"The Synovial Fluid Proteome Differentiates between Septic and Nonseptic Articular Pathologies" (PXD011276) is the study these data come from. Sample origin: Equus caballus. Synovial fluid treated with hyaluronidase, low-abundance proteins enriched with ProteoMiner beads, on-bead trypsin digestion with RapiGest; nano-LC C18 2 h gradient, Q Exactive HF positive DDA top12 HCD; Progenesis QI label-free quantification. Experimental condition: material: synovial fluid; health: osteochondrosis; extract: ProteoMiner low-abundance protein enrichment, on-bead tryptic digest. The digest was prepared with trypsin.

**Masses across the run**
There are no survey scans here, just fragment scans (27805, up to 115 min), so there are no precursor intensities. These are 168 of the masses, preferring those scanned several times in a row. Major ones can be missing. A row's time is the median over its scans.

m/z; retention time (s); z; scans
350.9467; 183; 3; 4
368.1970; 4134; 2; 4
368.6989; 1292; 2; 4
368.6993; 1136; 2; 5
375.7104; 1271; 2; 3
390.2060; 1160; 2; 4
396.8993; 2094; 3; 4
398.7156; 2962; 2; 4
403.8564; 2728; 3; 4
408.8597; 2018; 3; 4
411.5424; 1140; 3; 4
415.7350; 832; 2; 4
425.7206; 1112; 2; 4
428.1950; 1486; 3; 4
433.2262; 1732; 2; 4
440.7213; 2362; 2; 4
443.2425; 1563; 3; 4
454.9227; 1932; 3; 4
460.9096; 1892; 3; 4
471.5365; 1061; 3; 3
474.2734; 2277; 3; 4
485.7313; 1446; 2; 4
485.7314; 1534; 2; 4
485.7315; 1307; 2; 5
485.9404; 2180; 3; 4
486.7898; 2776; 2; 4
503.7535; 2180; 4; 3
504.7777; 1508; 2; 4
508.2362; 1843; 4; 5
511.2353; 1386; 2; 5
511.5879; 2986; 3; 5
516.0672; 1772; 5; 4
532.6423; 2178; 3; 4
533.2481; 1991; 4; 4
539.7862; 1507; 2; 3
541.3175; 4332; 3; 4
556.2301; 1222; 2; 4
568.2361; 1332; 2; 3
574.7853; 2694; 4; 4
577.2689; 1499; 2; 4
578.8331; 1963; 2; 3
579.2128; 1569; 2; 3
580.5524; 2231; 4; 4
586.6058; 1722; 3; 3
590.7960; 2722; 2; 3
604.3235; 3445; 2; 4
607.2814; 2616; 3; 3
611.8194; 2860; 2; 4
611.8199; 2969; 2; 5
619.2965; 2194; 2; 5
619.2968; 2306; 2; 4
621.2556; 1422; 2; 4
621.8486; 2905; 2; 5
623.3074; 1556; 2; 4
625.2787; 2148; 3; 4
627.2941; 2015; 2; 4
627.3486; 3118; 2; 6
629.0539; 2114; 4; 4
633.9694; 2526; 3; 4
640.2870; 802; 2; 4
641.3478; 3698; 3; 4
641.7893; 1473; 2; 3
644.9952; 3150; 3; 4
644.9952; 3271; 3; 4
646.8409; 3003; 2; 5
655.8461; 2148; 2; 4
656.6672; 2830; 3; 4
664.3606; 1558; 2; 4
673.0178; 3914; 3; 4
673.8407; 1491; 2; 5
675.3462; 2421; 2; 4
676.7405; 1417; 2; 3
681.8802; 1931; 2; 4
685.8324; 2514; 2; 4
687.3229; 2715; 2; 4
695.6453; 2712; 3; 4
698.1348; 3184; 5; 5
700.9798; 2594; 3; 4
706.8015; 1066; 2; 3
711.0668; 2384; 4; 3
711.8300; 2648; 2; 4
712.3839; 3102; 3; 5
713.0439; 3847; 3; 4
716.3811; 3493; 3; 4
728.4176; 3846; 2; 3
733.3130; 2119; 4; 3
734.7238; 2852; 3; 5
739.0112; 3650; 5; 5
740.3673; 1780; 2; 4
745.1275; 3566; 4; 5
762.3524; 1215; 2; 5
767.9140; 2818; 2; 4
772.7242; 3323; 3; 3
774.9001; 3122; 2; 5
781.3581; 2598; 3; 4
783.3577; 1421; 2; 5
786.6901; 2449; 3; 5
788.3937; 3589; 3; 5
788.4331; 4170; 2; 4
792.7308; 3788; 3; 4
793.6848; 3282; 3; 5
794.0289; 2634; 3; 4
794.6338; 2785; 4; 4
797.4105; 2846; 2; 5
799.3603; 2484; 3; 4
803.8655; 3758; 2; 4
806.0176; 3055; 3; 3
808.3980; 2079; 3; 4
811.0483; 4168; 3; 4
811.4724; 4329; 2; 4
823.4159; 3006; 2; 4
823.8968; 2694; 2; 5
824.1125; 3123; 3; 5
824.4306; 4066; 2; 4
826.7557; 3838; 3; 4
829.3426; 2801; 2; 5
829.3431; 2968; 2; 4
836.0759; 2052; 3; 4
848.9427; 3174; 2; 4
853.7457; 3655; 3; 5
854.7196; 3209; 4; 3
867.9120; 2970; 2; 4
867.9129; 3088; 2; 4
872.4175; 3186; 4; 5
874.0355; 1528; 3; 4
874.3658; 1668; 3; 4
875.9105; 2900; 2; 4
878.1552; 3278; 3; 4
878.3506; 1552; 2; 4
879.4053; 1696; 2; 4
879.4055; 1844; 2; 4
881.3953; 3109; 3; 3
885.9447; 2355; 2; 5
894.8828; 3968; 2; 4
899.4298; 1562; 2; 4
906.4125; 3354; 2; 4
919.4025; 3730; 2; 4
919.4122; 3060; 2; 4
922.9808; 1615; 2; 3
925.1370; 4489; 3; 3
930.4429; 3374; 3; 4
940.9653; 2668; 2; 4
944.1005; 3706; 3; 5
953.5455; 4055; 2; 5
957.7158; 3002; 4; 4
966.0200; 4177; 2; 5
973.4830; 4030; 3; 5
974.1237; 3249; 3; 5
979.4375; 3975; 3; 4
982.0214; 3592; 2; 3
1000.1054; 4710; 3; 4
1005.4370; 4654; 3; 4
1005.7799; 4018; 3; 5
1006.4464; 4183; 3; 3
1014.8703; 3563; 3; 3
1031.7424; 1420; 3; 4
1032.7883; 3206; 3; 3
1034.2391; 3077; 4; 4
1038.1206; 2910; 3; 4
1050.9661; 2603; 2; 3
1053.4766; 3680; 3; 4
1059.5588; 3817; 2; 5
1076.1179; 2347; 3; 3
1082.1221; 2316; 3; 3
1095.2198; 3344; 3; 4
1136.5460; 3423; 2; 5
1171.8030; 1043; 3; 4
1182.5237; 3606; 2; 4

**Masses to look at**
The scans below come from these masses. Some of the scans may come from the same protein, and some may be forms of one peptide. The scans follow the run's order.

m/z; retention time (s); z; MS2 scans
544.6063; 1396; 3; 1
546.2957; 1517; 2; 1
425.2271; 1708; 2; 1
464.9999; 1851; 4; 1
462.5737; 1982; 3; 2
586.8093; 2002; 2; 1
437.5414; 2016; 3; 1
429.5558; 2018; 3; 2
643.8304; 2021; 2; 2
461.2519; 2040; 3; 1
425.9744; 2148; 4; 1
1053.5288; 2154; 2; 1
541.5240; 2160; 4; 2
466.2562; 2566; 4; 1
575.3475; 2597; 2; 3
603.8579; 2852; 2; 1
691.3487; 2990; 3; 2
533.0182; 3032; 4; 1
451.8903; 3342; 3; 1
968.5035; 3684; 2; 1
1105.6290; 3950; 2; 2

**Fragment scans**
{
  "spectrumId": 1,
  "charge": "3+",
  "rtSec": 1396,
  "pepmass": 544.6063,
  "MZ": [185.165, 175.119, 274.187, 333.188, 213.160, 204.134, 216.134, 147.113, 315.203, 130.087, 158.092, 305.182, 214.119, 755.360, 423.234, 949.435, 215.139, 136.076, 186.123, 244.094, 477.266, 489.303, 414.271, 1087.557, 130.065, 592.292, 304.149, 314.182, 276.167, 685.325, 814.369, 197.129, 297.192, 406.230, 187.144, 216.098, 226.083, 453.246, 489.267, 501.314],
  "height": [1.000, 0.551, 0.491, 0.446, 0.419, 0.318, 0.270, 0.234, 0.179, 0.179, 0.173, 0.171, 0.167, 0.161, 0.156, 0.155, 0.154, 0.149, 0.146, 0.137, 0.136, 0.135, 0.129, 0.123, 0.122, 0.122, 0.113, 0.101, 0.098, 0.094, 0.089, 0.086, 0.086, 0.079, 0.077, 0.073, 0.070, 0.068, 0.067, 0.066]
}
Peptide call: VLVNEQGHYDATTGK
Conf.: almost certain, 99%
Not ruled out: none
Source protein: Membrane frizzled-related protein (C1QTNF5, F6RR40)
Labelled peaks:
147.113	y1
204.134	y2
305.182	y3
406.230	y4
477.266	y5
592.292	y6
755.360	y7
949.435	y9
213.160	b2
130.087	y1-NH3
186.123	y2-H2O
185.165	a2
214.119	int(VN)
216.098	int(NE-CO)
226.083	int(NE-H2O)
244.094	int(NE)
136.076	imm Y

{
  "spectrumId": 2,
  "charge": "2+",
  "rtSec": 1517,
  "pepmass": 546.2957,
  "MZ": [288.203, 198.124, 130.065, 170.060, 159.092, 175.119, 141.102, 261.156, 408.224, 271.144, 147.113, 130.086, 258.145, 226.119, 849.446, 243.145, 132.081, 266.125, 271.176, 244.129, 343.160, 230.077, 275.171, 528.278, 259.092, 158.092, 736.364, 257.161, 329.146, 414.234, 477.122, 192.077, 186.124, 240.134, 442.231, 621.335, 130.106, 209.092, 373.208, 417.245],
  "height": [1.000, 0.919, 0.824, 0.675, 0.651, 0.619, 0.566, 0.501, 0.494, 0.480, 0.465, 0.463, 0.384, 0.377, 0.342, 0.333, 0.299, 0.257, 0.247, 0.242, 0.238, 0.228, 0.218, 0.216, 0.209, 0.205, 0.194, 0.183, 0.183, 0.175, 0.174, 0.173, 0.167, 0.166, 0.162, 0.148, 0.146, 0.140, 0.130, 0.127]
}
Peptide call: [Carbamidomethyl]-GKLDNVFNK
Conf.: about even, 60%
Not ruled out: GK[Carbamidomethyl]LDNVFNK (less likely, 10%); something else (less likely, 30%)
Too few site-determining ions to place the modification firmly.
Source protein: BPI fold containing family A member 2 (BPIFA2, F7DU87), if the peptide is right
Labelled peaks (first sequence):
147.113	y1
261.156	y2
408.224	y3
621.335	y5
736.364	y6
849.446	y7
243.145	b2
130.086	y1-NH3
244.129	y2-NH3
226.119	b2-NH3
329.146	int(DNV)
343.160	int(LDN)
442.231	int(LDNV)

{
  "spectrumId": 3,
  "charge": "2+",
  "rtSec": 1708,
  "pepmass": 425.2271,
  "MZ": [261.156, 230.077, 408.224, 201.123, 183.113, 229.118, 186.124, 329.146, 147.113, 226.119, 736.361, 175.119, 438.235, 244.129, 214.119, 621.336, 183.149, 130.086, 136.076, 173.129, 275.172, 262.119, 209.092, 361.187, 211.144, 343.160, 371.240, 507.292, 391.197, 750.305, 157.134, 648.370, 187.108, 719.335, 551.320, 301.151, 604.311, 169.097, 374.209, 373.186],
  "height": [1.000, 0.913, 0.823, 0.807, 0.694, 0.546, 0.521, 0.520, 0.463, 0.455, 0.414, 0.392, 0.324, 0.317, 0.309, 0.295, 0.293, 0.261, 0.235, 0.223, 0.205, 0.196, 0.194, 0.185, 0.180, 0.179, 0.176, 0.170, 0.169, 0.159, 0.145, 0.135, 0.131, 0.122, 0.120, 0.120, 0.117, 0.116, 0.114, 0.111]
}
Peptide call: LDNVFNK
Conf.: almost certain, 99%
Not ruled out: none
Source protein: BPI fold containing family A member 2 (BPIFA2, F7DU87)
Labelled peaks:
147.113	y1
261.156	y2
408.224	y3
507.292	y4
621.336	y5
736.361	y6
229.118	b2
343.160	b3
130.086	y1-NH3
244.129	y2-NH3
391.197	y3-NH3
604.311	y5-NH3
719.335	y6-NH3
201.123	a2
186.124	int(NV-CO)
214.119	int(NV)
230.077	int(DN)
262.119	int(FN)
329.146	int(DNV)
361.187	int(NVF)

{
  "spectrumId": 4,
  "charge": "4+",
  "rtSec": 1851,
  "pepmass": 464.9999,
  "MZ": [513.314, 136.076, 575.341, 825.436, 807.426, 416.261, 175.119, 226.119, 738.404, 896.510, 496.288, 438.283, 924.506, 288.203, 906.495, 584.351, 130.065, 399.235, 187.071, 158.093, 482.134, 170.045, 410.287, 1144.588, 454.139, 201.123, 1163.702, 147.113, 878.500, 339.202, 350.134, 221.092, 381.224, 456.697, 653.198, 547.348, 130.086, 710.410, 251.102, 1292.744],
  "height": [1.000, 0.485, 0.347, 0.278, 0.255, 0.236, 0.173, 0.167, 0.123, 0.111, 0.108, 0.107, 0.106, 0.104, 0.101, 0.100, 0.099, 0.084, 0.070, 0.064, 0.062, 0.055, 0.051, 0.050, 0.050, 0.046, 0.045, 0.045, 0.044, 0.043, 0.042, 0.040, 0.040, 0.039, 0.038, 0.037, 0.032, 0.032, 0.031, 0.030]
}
Peptide call: RPAIHYSVYGEAPQIR
Conf.: almost certain, 99%
Not ruled out: none
Source protein: SMB domain-containing protein (F6VTD3)
Labelled peaks:
175.119	y1
288.203	y2
416.261	y3
513.314	y4
584.351	y5
438.283	b4
575.341	b5
738.404	b6
825.436	b7
924.506	b8
1144.588	b10
158.093	y1-NH3
399.235	y3-NH3
496.288	y4-NH3
807.426	b7-H2O
906.495	b8-H2O
410.287	a4
547.348	a5
710.410	a6
896.510	a8
187.071	int(GE)
221.092	int(YG)
226.119	int(PQ)
251.102	int(YS)
339.202	int(PQI)
350.134	int(YGE)
136.076	imm Y

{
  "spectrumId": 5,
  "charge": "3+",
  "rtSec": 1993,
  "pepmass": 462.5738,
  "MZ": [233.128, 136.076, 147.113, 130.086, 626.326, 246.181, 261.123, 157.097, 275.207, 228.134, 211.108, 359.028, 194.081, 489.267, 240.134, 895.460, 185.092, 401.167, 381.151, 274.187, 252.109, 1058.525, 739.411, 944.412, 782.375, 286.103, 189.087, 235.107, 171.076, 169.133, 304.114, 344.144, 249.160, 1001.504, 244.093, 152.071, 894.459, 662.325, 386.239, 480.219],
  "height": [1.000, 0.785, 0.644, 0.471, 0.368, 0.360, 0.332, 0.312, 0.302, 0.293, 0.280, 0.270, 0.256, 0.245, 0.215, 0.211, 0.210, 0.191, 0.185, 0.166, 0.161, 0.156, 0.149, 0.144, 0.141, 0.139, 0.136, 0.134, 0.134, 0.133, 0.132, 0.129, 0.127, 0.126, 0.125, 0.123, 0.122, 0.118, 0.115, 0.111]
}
Peptide call: VPSTDFLHNEVK
Conf.: almost certain, 99%
Not ruled out: none
Source protein: SMB domain-containing protein (F6VTD3)
Labelled peaks:
147.113	y1
246.181	y2
489.267	y4
626.326	y5
739.411	y6
1001.504	y8
130.086	y1-NH3
169.133	a2
286.103	int(STD-H2O)
304.114	int(STD)
381.151	int(HNE)
401.167	int(PSTD)
480.219	int(HNEV)

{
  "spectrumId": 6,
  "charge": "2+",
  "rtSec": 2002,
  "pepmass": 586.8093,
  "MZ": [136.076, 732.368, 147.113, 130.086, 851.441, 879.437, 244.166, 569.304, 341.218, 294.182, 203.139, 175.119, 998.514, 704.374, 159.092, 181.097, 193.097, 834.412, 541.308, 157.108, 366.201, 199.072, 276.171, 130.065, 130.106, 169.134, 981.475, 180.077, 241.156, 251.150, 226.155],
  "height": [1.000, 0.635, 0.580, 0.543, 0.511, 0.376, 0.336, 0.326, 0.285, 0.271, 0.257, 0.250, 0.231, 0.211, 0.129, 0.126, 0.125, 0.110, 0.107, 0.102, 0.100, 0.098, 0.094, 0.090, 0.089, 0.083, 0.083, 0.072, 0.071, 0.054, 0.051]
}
Peptide call: RPESVYFFK
Conf.: almost certain, 99%
Not ruled out: none
Source protein: SMB domain-containing protein (F6VTD3)
Labelled peaks:
147.113	y1
294.182	y2
569.304	b5
732.368	b6
879.437	b7
130.086	y1-NH3
276.171	y2-H2O
541.308	a5
704.374	a6
851.441	a7
136.076	imm Y

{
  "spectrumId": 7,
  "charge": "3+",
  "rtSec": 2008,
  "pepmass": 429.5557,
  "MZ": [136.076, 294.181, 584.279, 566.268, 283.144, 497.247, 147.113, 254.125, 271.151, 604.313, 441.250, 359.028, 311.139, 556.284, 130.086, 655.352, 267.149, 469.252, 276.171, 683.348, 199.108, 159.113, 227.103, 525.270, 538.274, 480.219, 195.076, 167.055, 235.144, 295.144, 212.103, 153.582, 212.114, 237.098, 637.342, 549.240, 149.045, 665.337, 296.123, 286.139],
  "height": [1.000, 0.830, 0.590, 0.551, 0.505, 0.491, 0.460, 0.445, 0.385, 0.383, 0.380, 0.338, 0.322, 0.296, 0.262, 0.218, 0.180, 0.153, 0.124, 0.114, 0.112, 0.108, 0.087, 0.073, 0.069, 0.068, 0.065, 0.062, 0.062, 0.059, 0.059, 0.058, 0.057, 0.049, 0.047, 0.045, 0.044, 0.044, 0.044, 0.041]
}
Compared with scan 6, the neutral mass is about 114.04 Da heavier. The peaks in common include that scan's y1 and y2. Moved by the same mass: that scan's b5 to 683.348 (b6 here).
Peptide call: NRPESVYFFK
Conf.: almost certain, 99%
Not ruled out: none
Source protein: SMB domain-containing protein (F6VTD3)
Labelled peaks:
147.113	y1
294.181	y2
441.250	y3
604.313	y4
271.151	b2
497.247	b4
584.279	b5
683.348	b6
130.086	y1-NH3
276.171	y2-H2O
254.125	b2-NH3
480.219	b4-NH3
566.268	b5-H2O
665.337	b6-H2O
469.252	a4
556.284	a5
655.352	a6
199.108	int(PE-CO)
227.103	int(PE)
267.149	int(FF-CO)
283.144	int(YF-CO)
295.144	int(FF)
311.139	int(YF)
136.076	imm Y

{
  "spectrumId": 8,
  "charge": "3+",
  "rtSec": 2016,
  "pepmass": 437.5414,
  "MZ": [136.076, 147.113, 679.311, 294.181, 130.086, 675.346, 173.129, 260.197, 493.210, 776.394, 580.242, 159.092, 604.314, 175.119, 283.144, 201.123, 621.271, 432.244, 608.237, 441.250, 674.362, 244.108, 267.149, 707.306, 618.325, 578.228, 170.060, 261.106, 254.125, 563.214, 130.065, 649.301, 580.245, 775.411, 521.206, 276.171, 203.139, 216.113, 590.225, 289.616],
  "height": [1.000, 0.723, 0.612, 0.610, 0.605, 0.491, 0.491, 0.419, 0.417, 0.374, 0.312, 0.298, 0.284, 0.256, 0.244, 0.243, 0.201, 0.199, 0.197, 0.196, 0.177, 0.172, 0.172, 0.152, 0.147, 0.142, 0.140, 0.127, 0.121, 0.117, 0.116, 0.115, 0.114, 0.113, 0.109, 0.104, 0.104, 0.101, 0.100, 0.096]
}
Against scan 7, the neutral mass is about 23.96 Da heavier. Shared peaks include that scan's y1, y2, y3 and y4. Shifted by that mass: that scan's b4 to 521.206, b5 to 608.237, b6 to 707.306.
Peptide call: NRPESVYFFK and an aluminium ion in place of three protons (+23.958 Da), position not fixed by the fragments
Conf.: highly likely, 90%
Not ruled out: none
Source protein: SMB domain-containing protein (F6VTD3)
Labelled peaks:
147.113	y1
294.181	y2
441.250	y3
604.314	y4
521.206	b4
261.106	b4²⁺
608.237	b5
707.306	b6
130.086	y1-NH3
276.171	y2-H2O
254.125	b2-NH3
590.225	b5-H2O
493.210	a4
580.242	a5
679.311	a6
136.076	imm Y

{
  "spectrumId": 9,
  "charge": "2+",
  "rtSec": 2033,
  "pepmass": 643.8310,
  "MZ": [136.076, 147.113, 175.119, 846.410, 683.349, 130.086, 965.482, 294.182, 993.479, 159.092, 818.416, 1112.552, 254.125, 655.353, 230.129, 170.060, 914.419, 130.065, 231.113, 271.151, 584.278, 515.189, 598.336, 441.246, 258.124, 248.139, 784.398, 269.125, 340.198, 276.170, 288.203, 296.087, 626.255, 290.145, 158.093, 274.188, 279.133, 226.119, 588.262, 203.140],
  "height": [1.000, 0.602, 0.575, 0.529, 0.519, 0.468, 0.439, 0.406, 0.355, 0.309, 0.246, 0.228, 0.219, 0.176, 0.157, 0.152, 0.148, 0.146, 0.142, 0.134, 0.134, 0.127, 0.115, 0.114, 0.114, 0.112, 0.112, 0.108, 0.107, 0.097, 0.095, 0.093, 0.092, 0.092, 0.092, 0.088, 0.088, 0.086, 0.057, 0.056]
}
The same neutral mass as scan 7, at another charge and at about the same time. The peaks in common include that scan's b2, b5, b6, y1, y2 and y3.
Peptide call: NRPESVYFFK
Conf.: almost certain, 99%
Not ruled out: none
Source protein: SMB domain-containing protein (F6VTD3)
Labelled peaks:
147.113	y1
294.182	y2
441.246	y3
271.151	b2
584.278	b5
683.349	b6
846.410	b7
993.479	b8
130.086	y1-NH3
276.170	y2-H2O
254.125	b2-NH3
655.353	a6
818.416	a7
965.482	a8
136.076	imm Y

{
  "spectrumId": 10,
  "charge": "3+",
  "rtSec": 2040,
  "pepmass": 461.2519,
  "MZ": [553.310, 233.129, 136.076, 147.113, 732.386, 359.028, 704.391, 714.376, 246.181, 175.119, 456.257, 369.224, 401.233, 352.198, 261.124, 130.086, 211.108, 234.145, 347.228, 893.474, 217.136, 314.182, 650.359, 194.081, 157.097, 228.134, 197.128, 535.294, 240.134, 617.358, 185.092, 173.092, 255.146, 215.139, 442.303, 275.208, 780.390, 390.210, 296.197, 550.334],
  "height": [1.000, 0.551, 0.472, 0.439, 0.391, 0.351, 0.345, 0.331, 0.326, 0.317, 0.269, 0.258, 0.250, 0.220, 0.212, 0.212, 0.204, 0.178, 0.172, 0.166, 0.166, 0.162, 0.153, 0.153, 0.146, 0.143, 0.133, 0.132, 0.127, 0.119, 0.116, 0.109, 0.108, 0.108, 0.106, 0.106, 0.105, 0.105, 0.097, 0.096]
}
Peptide call: MLRPFSPPSPPR
Conf.: almost certain, 99%
Not ruled out: none
Source protein: SMB domain-containing protein (F6VTD3)
Labelled peaks:
175.119	y1
369.224	y3
456.257	y4
553.310	y5
650.359	y6
401.233	b3
732.386	b6
255.146	y2-NH3
352.198	y3-NH3
535.294	y5-H2O
714.376	b6-H2O
217.136	a2
704.391	a6

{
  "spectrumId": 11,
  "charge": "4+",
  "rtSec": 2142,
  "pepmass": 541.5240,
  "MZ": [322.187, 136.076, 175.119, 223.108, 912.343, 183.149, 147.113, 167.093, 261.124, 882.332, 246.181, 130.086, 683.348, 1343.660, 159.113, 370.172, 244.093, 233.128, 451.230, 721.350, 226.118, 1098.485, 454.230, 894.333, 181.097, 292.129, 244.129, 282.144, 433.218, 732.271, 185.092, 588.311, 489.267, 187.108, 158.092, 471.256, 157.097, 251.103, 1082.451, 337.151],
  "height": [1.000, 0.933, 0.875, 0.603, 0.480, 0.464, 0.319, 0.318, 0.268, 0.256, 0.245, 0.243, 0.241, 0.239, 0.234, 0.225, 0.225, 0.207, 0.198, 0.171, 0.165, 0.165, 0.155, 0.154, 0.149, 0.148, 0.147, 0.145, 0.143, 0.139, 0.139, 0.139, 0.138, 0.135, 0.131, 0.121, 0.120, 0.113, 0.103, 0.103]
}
Peptide call: VSYQDKVPSTDFLH[Carbamidomethyl]NEVK
Conf.: less likely, 35%
Not ruled out: something else (more likely than not, 65%)
Source protein: SMB domain-containing protein (F6VTD3), if the peptide is right
Labelled peaks:
147.113	y1
246.181	y2
489.267	y4
683.348	y5
1343.660	y11
454.230	y15⁴⁺
187.108	b2
721.350	b6
130.086	y1-NH3
471.256	y4-H2O
159.113	a2
136.076	imm Y

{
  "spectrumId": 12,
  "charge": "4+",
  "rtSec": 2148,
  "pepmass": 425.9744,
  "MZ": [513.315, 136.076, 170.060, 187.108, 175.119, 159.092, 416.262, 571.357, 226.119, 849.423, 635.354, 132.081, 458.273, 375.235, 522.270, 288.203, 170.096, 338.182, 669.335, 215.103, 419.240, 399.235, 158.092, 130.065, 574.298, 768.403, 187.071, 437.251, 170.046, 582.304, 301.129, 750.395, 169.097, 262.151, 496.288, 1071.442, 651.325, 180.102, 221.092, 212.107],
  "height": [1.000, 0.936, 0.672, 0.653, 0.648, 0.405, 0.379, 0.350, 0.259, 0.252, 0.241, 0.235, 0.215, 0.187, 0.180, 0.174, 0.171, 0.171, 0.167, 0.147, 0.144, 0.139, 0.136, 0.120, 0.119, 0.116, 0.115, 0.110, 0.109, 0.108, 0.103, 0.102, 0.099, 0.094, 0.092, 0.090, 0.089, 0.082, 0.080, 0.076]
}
Against scan 4, the neutral mass is about 156.10 Da lighter. The peaks in common include scan 4's y1, y2, y3 and y4. Moved by the same mass: that scan's b5 to 419.240 (b4 here), b6 to 582.304 (b5 here), b7 to 669.335 (b6 here), b8 to 768.403 (b7 here).
Peptide call: PAIHYSVYGEAPQIR
Conf.: almost certain, 99%
Not ruled out: none
Source protein: SMB domain-containing protein (F6VTD3)
Labelled peaks:
175.119	y1
288.203	y2
416.262	y3
513.315	y4
169.097	b2
419.240	b4
582.304	b5
669.335	b6
768.403	b7
158.092	y1-NH3
399.235	y3-NH3
496.288	y4-NH3
651.325	b6-H2O
750.395	b7-H2O
187.071	int(GE)
187.108	int(SV)
221.092	int(YG)
226.119	int(PQ)
301.129	int(HY)
136.076	imm Y

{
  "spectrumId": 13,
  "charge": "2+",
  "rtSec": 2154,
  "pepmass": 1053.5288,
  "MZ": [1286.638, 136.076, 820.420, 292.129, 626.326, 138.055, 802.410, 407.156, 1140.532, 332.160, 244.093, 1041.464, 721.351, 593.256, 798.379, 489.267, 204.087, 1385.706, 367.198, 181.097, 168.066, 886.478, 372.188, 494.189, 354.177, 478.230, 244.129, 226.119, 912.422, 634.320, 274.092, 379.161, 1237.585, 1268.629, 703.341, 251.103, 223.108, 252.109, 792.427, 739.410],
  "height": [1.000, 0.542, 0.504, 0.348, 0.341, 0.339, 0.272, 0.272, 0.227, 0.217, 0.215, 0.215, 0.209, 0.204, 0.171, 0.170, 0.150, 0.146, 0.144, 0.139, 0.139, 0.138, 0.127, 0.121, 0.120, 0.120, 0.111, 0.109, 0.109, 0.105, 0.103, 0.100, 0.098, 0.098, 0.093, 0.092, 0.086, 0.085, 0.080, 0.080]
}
Against scan 5, this peptide measures about 720.34 Da heavier. The peaks in common include scan 5's y4, y5 and y6.
Peptide call: VSYQDKVPSTDFLHNEVK
Conf.: highly likely, 90%
Not ruled out: none
Source protein: SMB domain-containing protein (F6VTD3)
Labelled peaks:
489.267	y4
626.326	y5
739.410	y6
886.478	y7
1286.638	y11
1385.706	y12
478.230	b4
593.256	b5
721.351	b6
820.420	b7
1268.629	y11-H2O
332.160	b3-H2O
703.341	b6-H2O
802.410	b7-H2O
792.427	a7
223.108	int(SY-CO)
244.093	int(QD)
244.129	int(DK)
251.103	int(SY)
252.109	int(HN)
292.129	int(YQ)
372.188	int(QDK)
379.161	int(SYQ)
407.156	int(YQD)
494.189	int(SYQD)
136.076	imm Y

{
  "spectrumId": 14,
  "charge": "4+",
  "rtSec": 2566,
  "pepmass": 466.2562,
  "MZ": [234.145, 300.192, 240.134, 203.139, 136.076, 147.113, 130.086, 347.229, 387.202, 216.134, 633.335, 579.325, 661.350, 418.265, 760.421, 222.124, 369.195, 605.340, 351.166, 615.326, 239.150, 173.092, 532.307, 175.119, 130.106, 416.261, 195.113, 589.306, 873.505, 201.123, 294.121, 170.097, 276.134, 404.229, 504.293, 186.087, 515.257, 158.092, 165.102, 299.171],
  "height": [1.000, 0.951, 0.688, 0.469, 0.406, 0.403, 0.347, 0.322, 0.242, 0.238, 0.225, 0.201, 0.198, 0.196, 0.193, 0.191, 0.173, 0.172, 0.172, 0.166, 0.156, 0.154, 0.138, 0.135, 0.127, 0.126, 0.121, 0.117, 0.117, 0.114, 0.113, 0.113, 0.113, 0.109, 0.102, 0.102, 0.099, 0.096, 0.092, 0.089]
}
Peptide call: QKFQEAEKLVENALSK
Conf.: almost certain, 99%
Not ruled out: none
Source protein: BPI fold containing family A member 2 (BPIFA2, F7DU87)
Labelled peaks:
147.113	y1
234.145	y2
347.229	y3
418.265	y4
532.307	y5
661.350	y6
760.421	y7
873.505	y8
404.229	b3
130.086	y1-NH3
216.134	y2-H2O
201.123	y4-NH3²⁺
239.150	b2-H2O
240.134	b2-NH3
387.202	b3-NH3
515.257	b4-NH3
158.092	int(NA-CO)
186.087	int(NA)
276.134	int(FQ)
299.171	int(NAL)

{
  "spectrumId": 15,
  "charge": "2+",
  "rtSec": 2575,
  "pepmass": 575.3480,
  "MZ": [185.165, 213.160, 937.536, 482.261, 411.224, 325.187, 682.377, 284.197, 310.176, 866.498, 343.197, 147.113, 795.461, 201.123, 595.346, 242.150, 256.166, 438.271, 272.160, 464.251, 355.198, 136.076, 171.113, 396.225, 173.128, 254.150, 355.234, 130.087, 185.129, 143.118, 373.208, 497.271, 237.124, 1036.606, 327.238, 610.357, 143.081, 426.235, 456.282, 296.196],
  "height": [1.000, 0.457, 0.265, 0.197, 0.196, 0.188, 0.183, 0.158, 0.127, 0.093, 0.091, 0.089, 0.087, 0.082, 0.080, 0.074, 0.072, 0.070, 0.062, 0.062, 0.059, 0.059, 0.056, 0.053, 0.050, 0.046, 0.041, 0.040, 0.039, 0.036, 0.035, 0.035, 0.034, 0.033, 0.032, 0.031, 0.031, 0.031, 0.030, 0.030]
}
Peptide call: IVAALSIATYK
Conf.: almost certain, 99%
Not ruled out: none
Source protein: SMB domain-containing protein (F6VTD3)
Labelled peaks:
147.113	y1
310.176	y2
411.224	y3
482.261	y4
595.346	y5
682.377	y6
795.461	y7
866.498	y8
937.536	y9
1036.606	y10
213.160	b2
284.197	b3
355.234	b4
130.087	y1-NH3
464.251	y4-H2O
185.165	a2
327.238	a4
143.081	int(AA)
143.118	int(VA-CO)
171.113	int(VA)
173.128	int(LS-CO)
185.129	int(AL)
201.123	int(LS)
242.150	int(VAA)
254.150	int(ALS-H2O)
256.166	int(AAL)
272.160	int(ALS)
343.197	int(AALS)
373.208	int(SIAT)
136.076	imm Y

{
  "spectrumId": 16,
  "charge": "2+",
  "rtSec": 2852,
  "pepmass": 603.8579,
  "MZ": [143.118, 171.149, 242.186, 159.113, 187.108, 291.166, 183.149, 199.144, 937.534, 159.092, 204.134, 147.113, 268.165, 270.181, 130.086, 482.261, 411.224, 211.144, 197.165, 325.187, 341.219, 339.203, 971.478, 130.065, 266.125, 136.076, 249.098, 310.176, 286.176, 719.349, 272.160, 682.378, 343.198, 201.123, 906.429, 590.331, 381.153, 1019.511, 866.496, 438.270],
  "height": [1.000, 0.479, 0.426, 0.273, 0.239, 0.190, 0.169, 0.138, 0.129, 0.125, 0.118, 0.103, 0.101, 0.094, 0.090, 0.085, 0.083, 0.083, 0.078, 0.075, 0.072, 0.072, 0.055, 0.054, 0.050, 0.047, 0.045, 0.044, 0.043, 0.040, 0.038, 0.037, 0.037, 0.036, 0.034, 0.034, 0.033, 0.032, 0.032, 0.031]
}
Compared with scan 15, this peptide measures about 57.02 Da heavier. Recurring here: that scan's y1, y2, y3, y4, y6, y8 and y9. Moved by the same mass: scan 15's b2 to 270.181, b3 to 341.219.
Peptide call: [Carbamidomethyl]-IVAALSIATYK
Conf.: more likely than not, 75%
Not ruled out: something else (less likely, 25%)
Source protein: SMB domain-containing protein (F6VTD3), if the peptide is right
Labelled peaks:
147.113	y1
310.176	y2
411.224	y3
482.261	y4
682.378	y6
866.496	y8
937.534	y9
270.181	b2
341.219	b3
130.086	y1-NH3
143.118	a1
242.186	a2
201.123	int(LS)
268.165	int(IAT-H2O)
272.160	int(ALS)
286.176	int(IAT)
343.198	int(AALS)
136.076	imm Y

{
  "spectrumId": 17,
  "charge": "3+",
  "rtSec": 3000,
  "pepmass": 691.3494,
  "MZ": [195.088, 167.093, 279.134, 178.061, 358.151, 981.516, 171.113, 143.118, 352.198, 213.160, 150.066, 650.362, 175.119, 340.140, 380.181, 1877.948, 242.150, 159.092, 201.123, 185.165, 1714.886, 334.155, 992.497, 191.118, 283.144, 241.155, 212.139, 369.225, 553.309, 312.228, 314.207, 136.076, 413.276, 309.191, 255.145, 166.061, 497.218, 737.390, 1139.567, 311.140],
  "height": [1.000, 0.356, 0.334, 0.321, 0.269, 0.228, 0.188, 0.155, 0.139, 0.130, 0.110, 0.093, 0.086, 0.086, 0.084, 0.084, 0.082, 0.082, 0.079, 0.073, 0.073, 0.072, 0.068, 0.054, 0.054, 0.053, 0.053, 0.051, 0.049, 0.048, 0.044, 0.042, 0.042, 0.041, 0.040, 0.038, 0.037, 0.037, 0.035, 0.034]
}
Relative to scan 10, this peptide measures about 690.29 Da heavier. Shared peaks include scan 10's y1, y3, y5 and y6.
Peptide call: GHYFWMLRPFSPPSPPR
Conf.: almost certain, 99%
Not ruled out: none
Source protein: SMB domain-containing protein (F6VTD3)
Labelled peaks:
175.119	y1
369.225	y3
553.309	y5
650.362	y6
737.390	y7
981.516	y9
1714.886	y14
1877.948	y15
195.088	b2
358.151	b3
255.145	y2-NH3
352.198	y3-NH3
340.140	b3-H2O
167.093	a2
283.144	int(YF-CO)
311.140	int(YF)
334.155	int(FW)
497.218	int(YFW)
136.076	imm Y
159.092	imm W

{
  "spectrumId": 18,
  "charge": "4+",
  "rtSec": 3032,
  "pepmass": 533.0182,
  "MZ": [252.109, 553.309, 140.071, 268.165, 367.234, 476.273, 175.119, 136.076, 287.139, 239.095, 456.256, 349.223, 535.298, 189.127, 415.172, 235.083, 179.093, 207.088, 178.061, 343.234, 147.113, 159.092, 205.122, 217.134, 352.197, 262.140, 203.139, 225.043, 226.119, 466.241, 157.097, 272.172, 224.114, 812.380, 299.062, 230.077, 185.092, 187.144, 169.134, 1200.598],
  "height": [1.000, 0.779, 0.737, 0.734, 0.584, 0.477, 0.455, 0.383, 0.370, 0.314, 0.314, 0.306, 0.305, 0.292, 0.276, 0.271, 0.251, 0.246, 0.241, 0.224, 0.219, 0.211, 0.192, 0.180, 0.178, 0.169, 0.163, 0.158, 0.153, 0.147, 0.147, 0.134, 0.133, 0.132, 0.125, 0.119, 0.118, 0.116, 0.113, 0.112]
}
Peptide call: [Carbamidomethyl]-GHYFWMLRPFSPPSPPR
Conf.: less likely, 35%
Not ruled out: something else (more likely than not, 65%)
Source protein: SMB domain-containing protein (F6VTD3), if the peptide is right
Labelled peaks:
175.119	y1
272.172	y2
456.256	y4
553.309	y5
252.109	b2
415.172	b3
352.197	y3-NH3
535.298	y5-H2O
224.114	a2
136.076	imm Y
159.092	imm W

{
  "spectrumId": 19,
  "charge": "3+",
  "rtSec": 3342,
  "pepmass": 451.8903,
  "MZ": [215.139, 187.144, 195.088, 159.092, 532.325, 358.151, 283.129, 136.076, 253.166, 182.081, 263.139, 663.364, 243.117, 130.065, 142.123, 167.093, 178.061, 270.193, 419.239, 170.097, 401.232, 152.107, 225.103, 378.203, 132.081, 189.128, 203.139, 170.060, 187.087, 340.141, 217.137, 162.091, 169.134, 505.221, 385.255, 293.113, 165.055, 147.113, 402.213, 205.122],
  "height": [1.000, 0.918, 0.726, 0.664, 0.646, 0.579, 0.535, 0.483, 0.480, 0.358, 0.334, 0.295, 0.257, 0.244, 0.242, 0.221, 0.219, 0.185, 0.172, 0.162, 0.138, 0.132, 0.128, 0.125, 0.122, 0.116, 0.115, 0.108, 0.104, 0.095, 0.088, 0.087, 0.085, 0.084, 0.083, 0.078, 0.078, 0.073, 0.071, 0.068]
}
Against scan 17, the neutral mass is about 718.38 Da lighter. Shared peaks include that scan's b2 and b3. Shifted by that mass: scan 17's y9 to 263.139 (y2 here).
Peptide call: GHYFWMLRPF
Conf.: almost certain, 99%
Not ruled out: none
Source protein: SMB domain-containing protein (F6VTD3)
Labelled peaks:
263.139	y2
419.239	y3
532.325	y4
663.364	y5
195.088	b2
358.151	b3
505.221	b4
401.232	y3-H2O
402.213	y3-NH3
340.141	b3-H2O
167.093	a2
270.193	int(LR)
136.076	imm Y
159.092	imm W

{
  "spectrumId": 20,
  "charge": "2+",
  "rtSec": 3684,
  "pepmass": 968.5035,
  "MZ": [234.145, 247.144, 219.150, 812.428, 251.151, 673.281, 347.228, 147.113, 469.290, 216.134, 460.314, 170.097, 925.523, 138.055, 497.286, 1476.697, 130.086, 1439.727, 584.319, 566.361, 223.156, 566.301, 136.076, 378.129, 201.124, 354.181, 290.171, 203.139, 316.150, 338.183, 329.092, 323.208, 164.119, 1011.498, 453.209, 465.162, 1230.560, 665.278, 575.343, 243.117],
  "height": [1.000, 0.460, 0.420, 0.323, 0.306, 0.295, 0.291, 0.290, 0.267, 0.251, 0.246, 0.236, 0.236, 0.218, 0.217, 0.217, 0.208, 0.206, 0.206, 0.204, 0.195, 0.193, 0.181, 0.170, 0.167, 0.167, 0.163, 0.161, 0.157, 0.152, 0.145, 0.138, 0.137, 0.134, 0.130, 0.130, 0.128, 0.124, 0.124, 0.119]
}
Peptide call: VFLHSLDISSFDDLISK
Conf.: almost certain, 99%
Not ruled out: none
Source protein: BPI fold containing family A member 2 (BPIFA2, F7DU87)
Labelled peaks:
147.113	y1
234.145	y2
347.228	y3
460.314	y4
575.343	y5
1011.498	y9
1439.727	y13
247.144	b2
497.286	b4
584.319	b5
812.428	b7
925.523	b8
1476.697	b13
130.086	y1-NH3
216.134	y2-H2O
566.301	b5-H2O
219.150	a2
469.290	a4
201.124	int(SL)
223.156	int(LH-CO)
251.151	int(LH)
316.150	int(SLD)
338.183	int(LHS)
378.129	int(FDD)
453.209	int(HSLD)
465.162	int(SFDD)

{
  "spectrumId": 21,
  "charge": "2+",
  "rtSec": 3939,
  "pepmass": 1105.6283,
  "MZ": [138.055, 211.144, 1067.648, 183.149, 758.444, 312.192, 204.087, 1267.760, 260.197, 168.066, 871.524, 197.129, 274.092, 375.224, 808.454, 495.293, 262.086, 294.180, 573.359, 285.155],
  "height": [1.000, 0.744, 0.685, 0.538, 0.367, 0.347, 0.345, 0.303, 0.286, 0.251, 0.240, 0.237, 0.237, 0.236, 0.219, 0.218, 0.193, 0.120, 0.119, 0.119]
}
Peptide call: IPITC[Carbamidomethyl]TASVSLPVIGQVVDLK
Conf.: highly likely, 90%
Not ruled out: none
Source protein: BPI fold containing family A member 2 (BPIFA2, F7DU87)
Labelled peaks:
260.197	y2
375.224	y3
573.359	y5
758.444	y7
871.524	y8
1067.648	y10
1267.760	y12
211.144	b2
183.149	a2
197.129	int(PV)
262.086	int(TC[Carbamidomethyl])
285.155	int(GQV)
294.180	int(PIT-H2O)
312.192	int(PIT)
495.293	int(PVIGQ)

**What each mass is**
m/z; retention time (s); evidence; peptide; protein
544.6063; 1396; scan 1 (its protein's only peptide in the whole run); VLVNEQGHYDATTGK; C1QTNF5 (rests on one peptide)
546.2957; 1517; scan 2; [Carbamidomethyl]-GKLDNVFNK (uncertain); BPIFA2, if the peptide is right
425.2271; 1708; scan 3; LDNVFNK; BPIFA2
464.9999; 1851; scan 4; RPAIHYSVYGEAPQIR; SMB domain-containing protein (F6VTD3)
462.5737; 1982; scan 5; VPSTDFLHNEVK; SMB domain-containing protein (F6VTD3)
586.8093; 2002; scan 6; RPESVYFFK; SMB domain-containing protein (F6VTD3)
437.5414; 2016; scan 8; NRPESVYFFK and an aluminium ion in place of three protons (+23.958 Da), position not fixed by the fragments; SMB domain-containing protein (F6VTD3)
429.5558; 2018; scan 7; NRPESVYFFK; SMB domain-containing protein (F6VTD3)
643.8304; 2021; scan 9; NRPESVYFFK; SMB domain-containing protein (F6VTD3)
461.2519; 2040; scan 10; MLRPFSPPSPPR; SMB domain-containing protein (F6VTD3)
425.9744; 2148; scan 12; PAIHYSVYGEAPQIR; SMB domain-containing protein (F6VTD3)
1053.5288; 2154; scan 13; VSYQDKVPSTDFLHNEVK; SMB domain-containing protein (F6VTD3)
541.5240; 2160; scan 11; VSYQDKVPSTDFLH[Carbamidomethyl]NEVK (only a guess); SMB domain-containing protein (F6VTD3), if the peptide is right
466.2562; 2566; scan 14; QKFQEAEKLVENALSK; BPIFA2
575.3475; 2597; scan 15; IVAALSIATYK; SMB domain-containing protein (F6VTD3)
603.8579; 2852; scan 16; [Carbamidomethyl]-IVAALSIATYK (uncertain); SMB domain-containing protein (F6VTD3), if the peptide is right
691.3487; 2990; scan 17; GHYFWMLRPFSPPSPPR; SMB domain-containing protein (F6VTD3)
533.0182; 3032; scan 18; [Carbamidomethyl]-GHYFWMLRPFSPPSPPR (only a guess); SMB domain-containing protein (F6VTD3), if the peptide is right
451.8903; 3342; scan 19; GHYFWMLRPF; SMB domain-containing protein (F6VTD3)
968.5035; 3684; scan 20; VFLHSLDISSFDDLISK; BPIFA2
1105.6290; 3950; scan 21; IPITC[Carbamidomethyl]TASVSLPVIGQVVDLK; BPIFA2

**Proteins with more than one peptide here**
- Scans 3, 14, 20 and 21: 4 peptides of BPI fold containing family A member 2 (BPIFA2, F7DU87). These scans cover residues 29-35, 76-91, 127-147 and 222-238 of its 249 residues. Scan 2 may belong here too.
- Scans 4, 5, 6, 7, 8, 9, 10, 12, 13, 15, 17 and 19: 10 peptides of SMB domain-containing protein (F6VTD3). These scans cover residues 133-149, 209-229, 251-266 and 291-308 of its 374 residues. Scans 11, 16 and 18 may belong here too.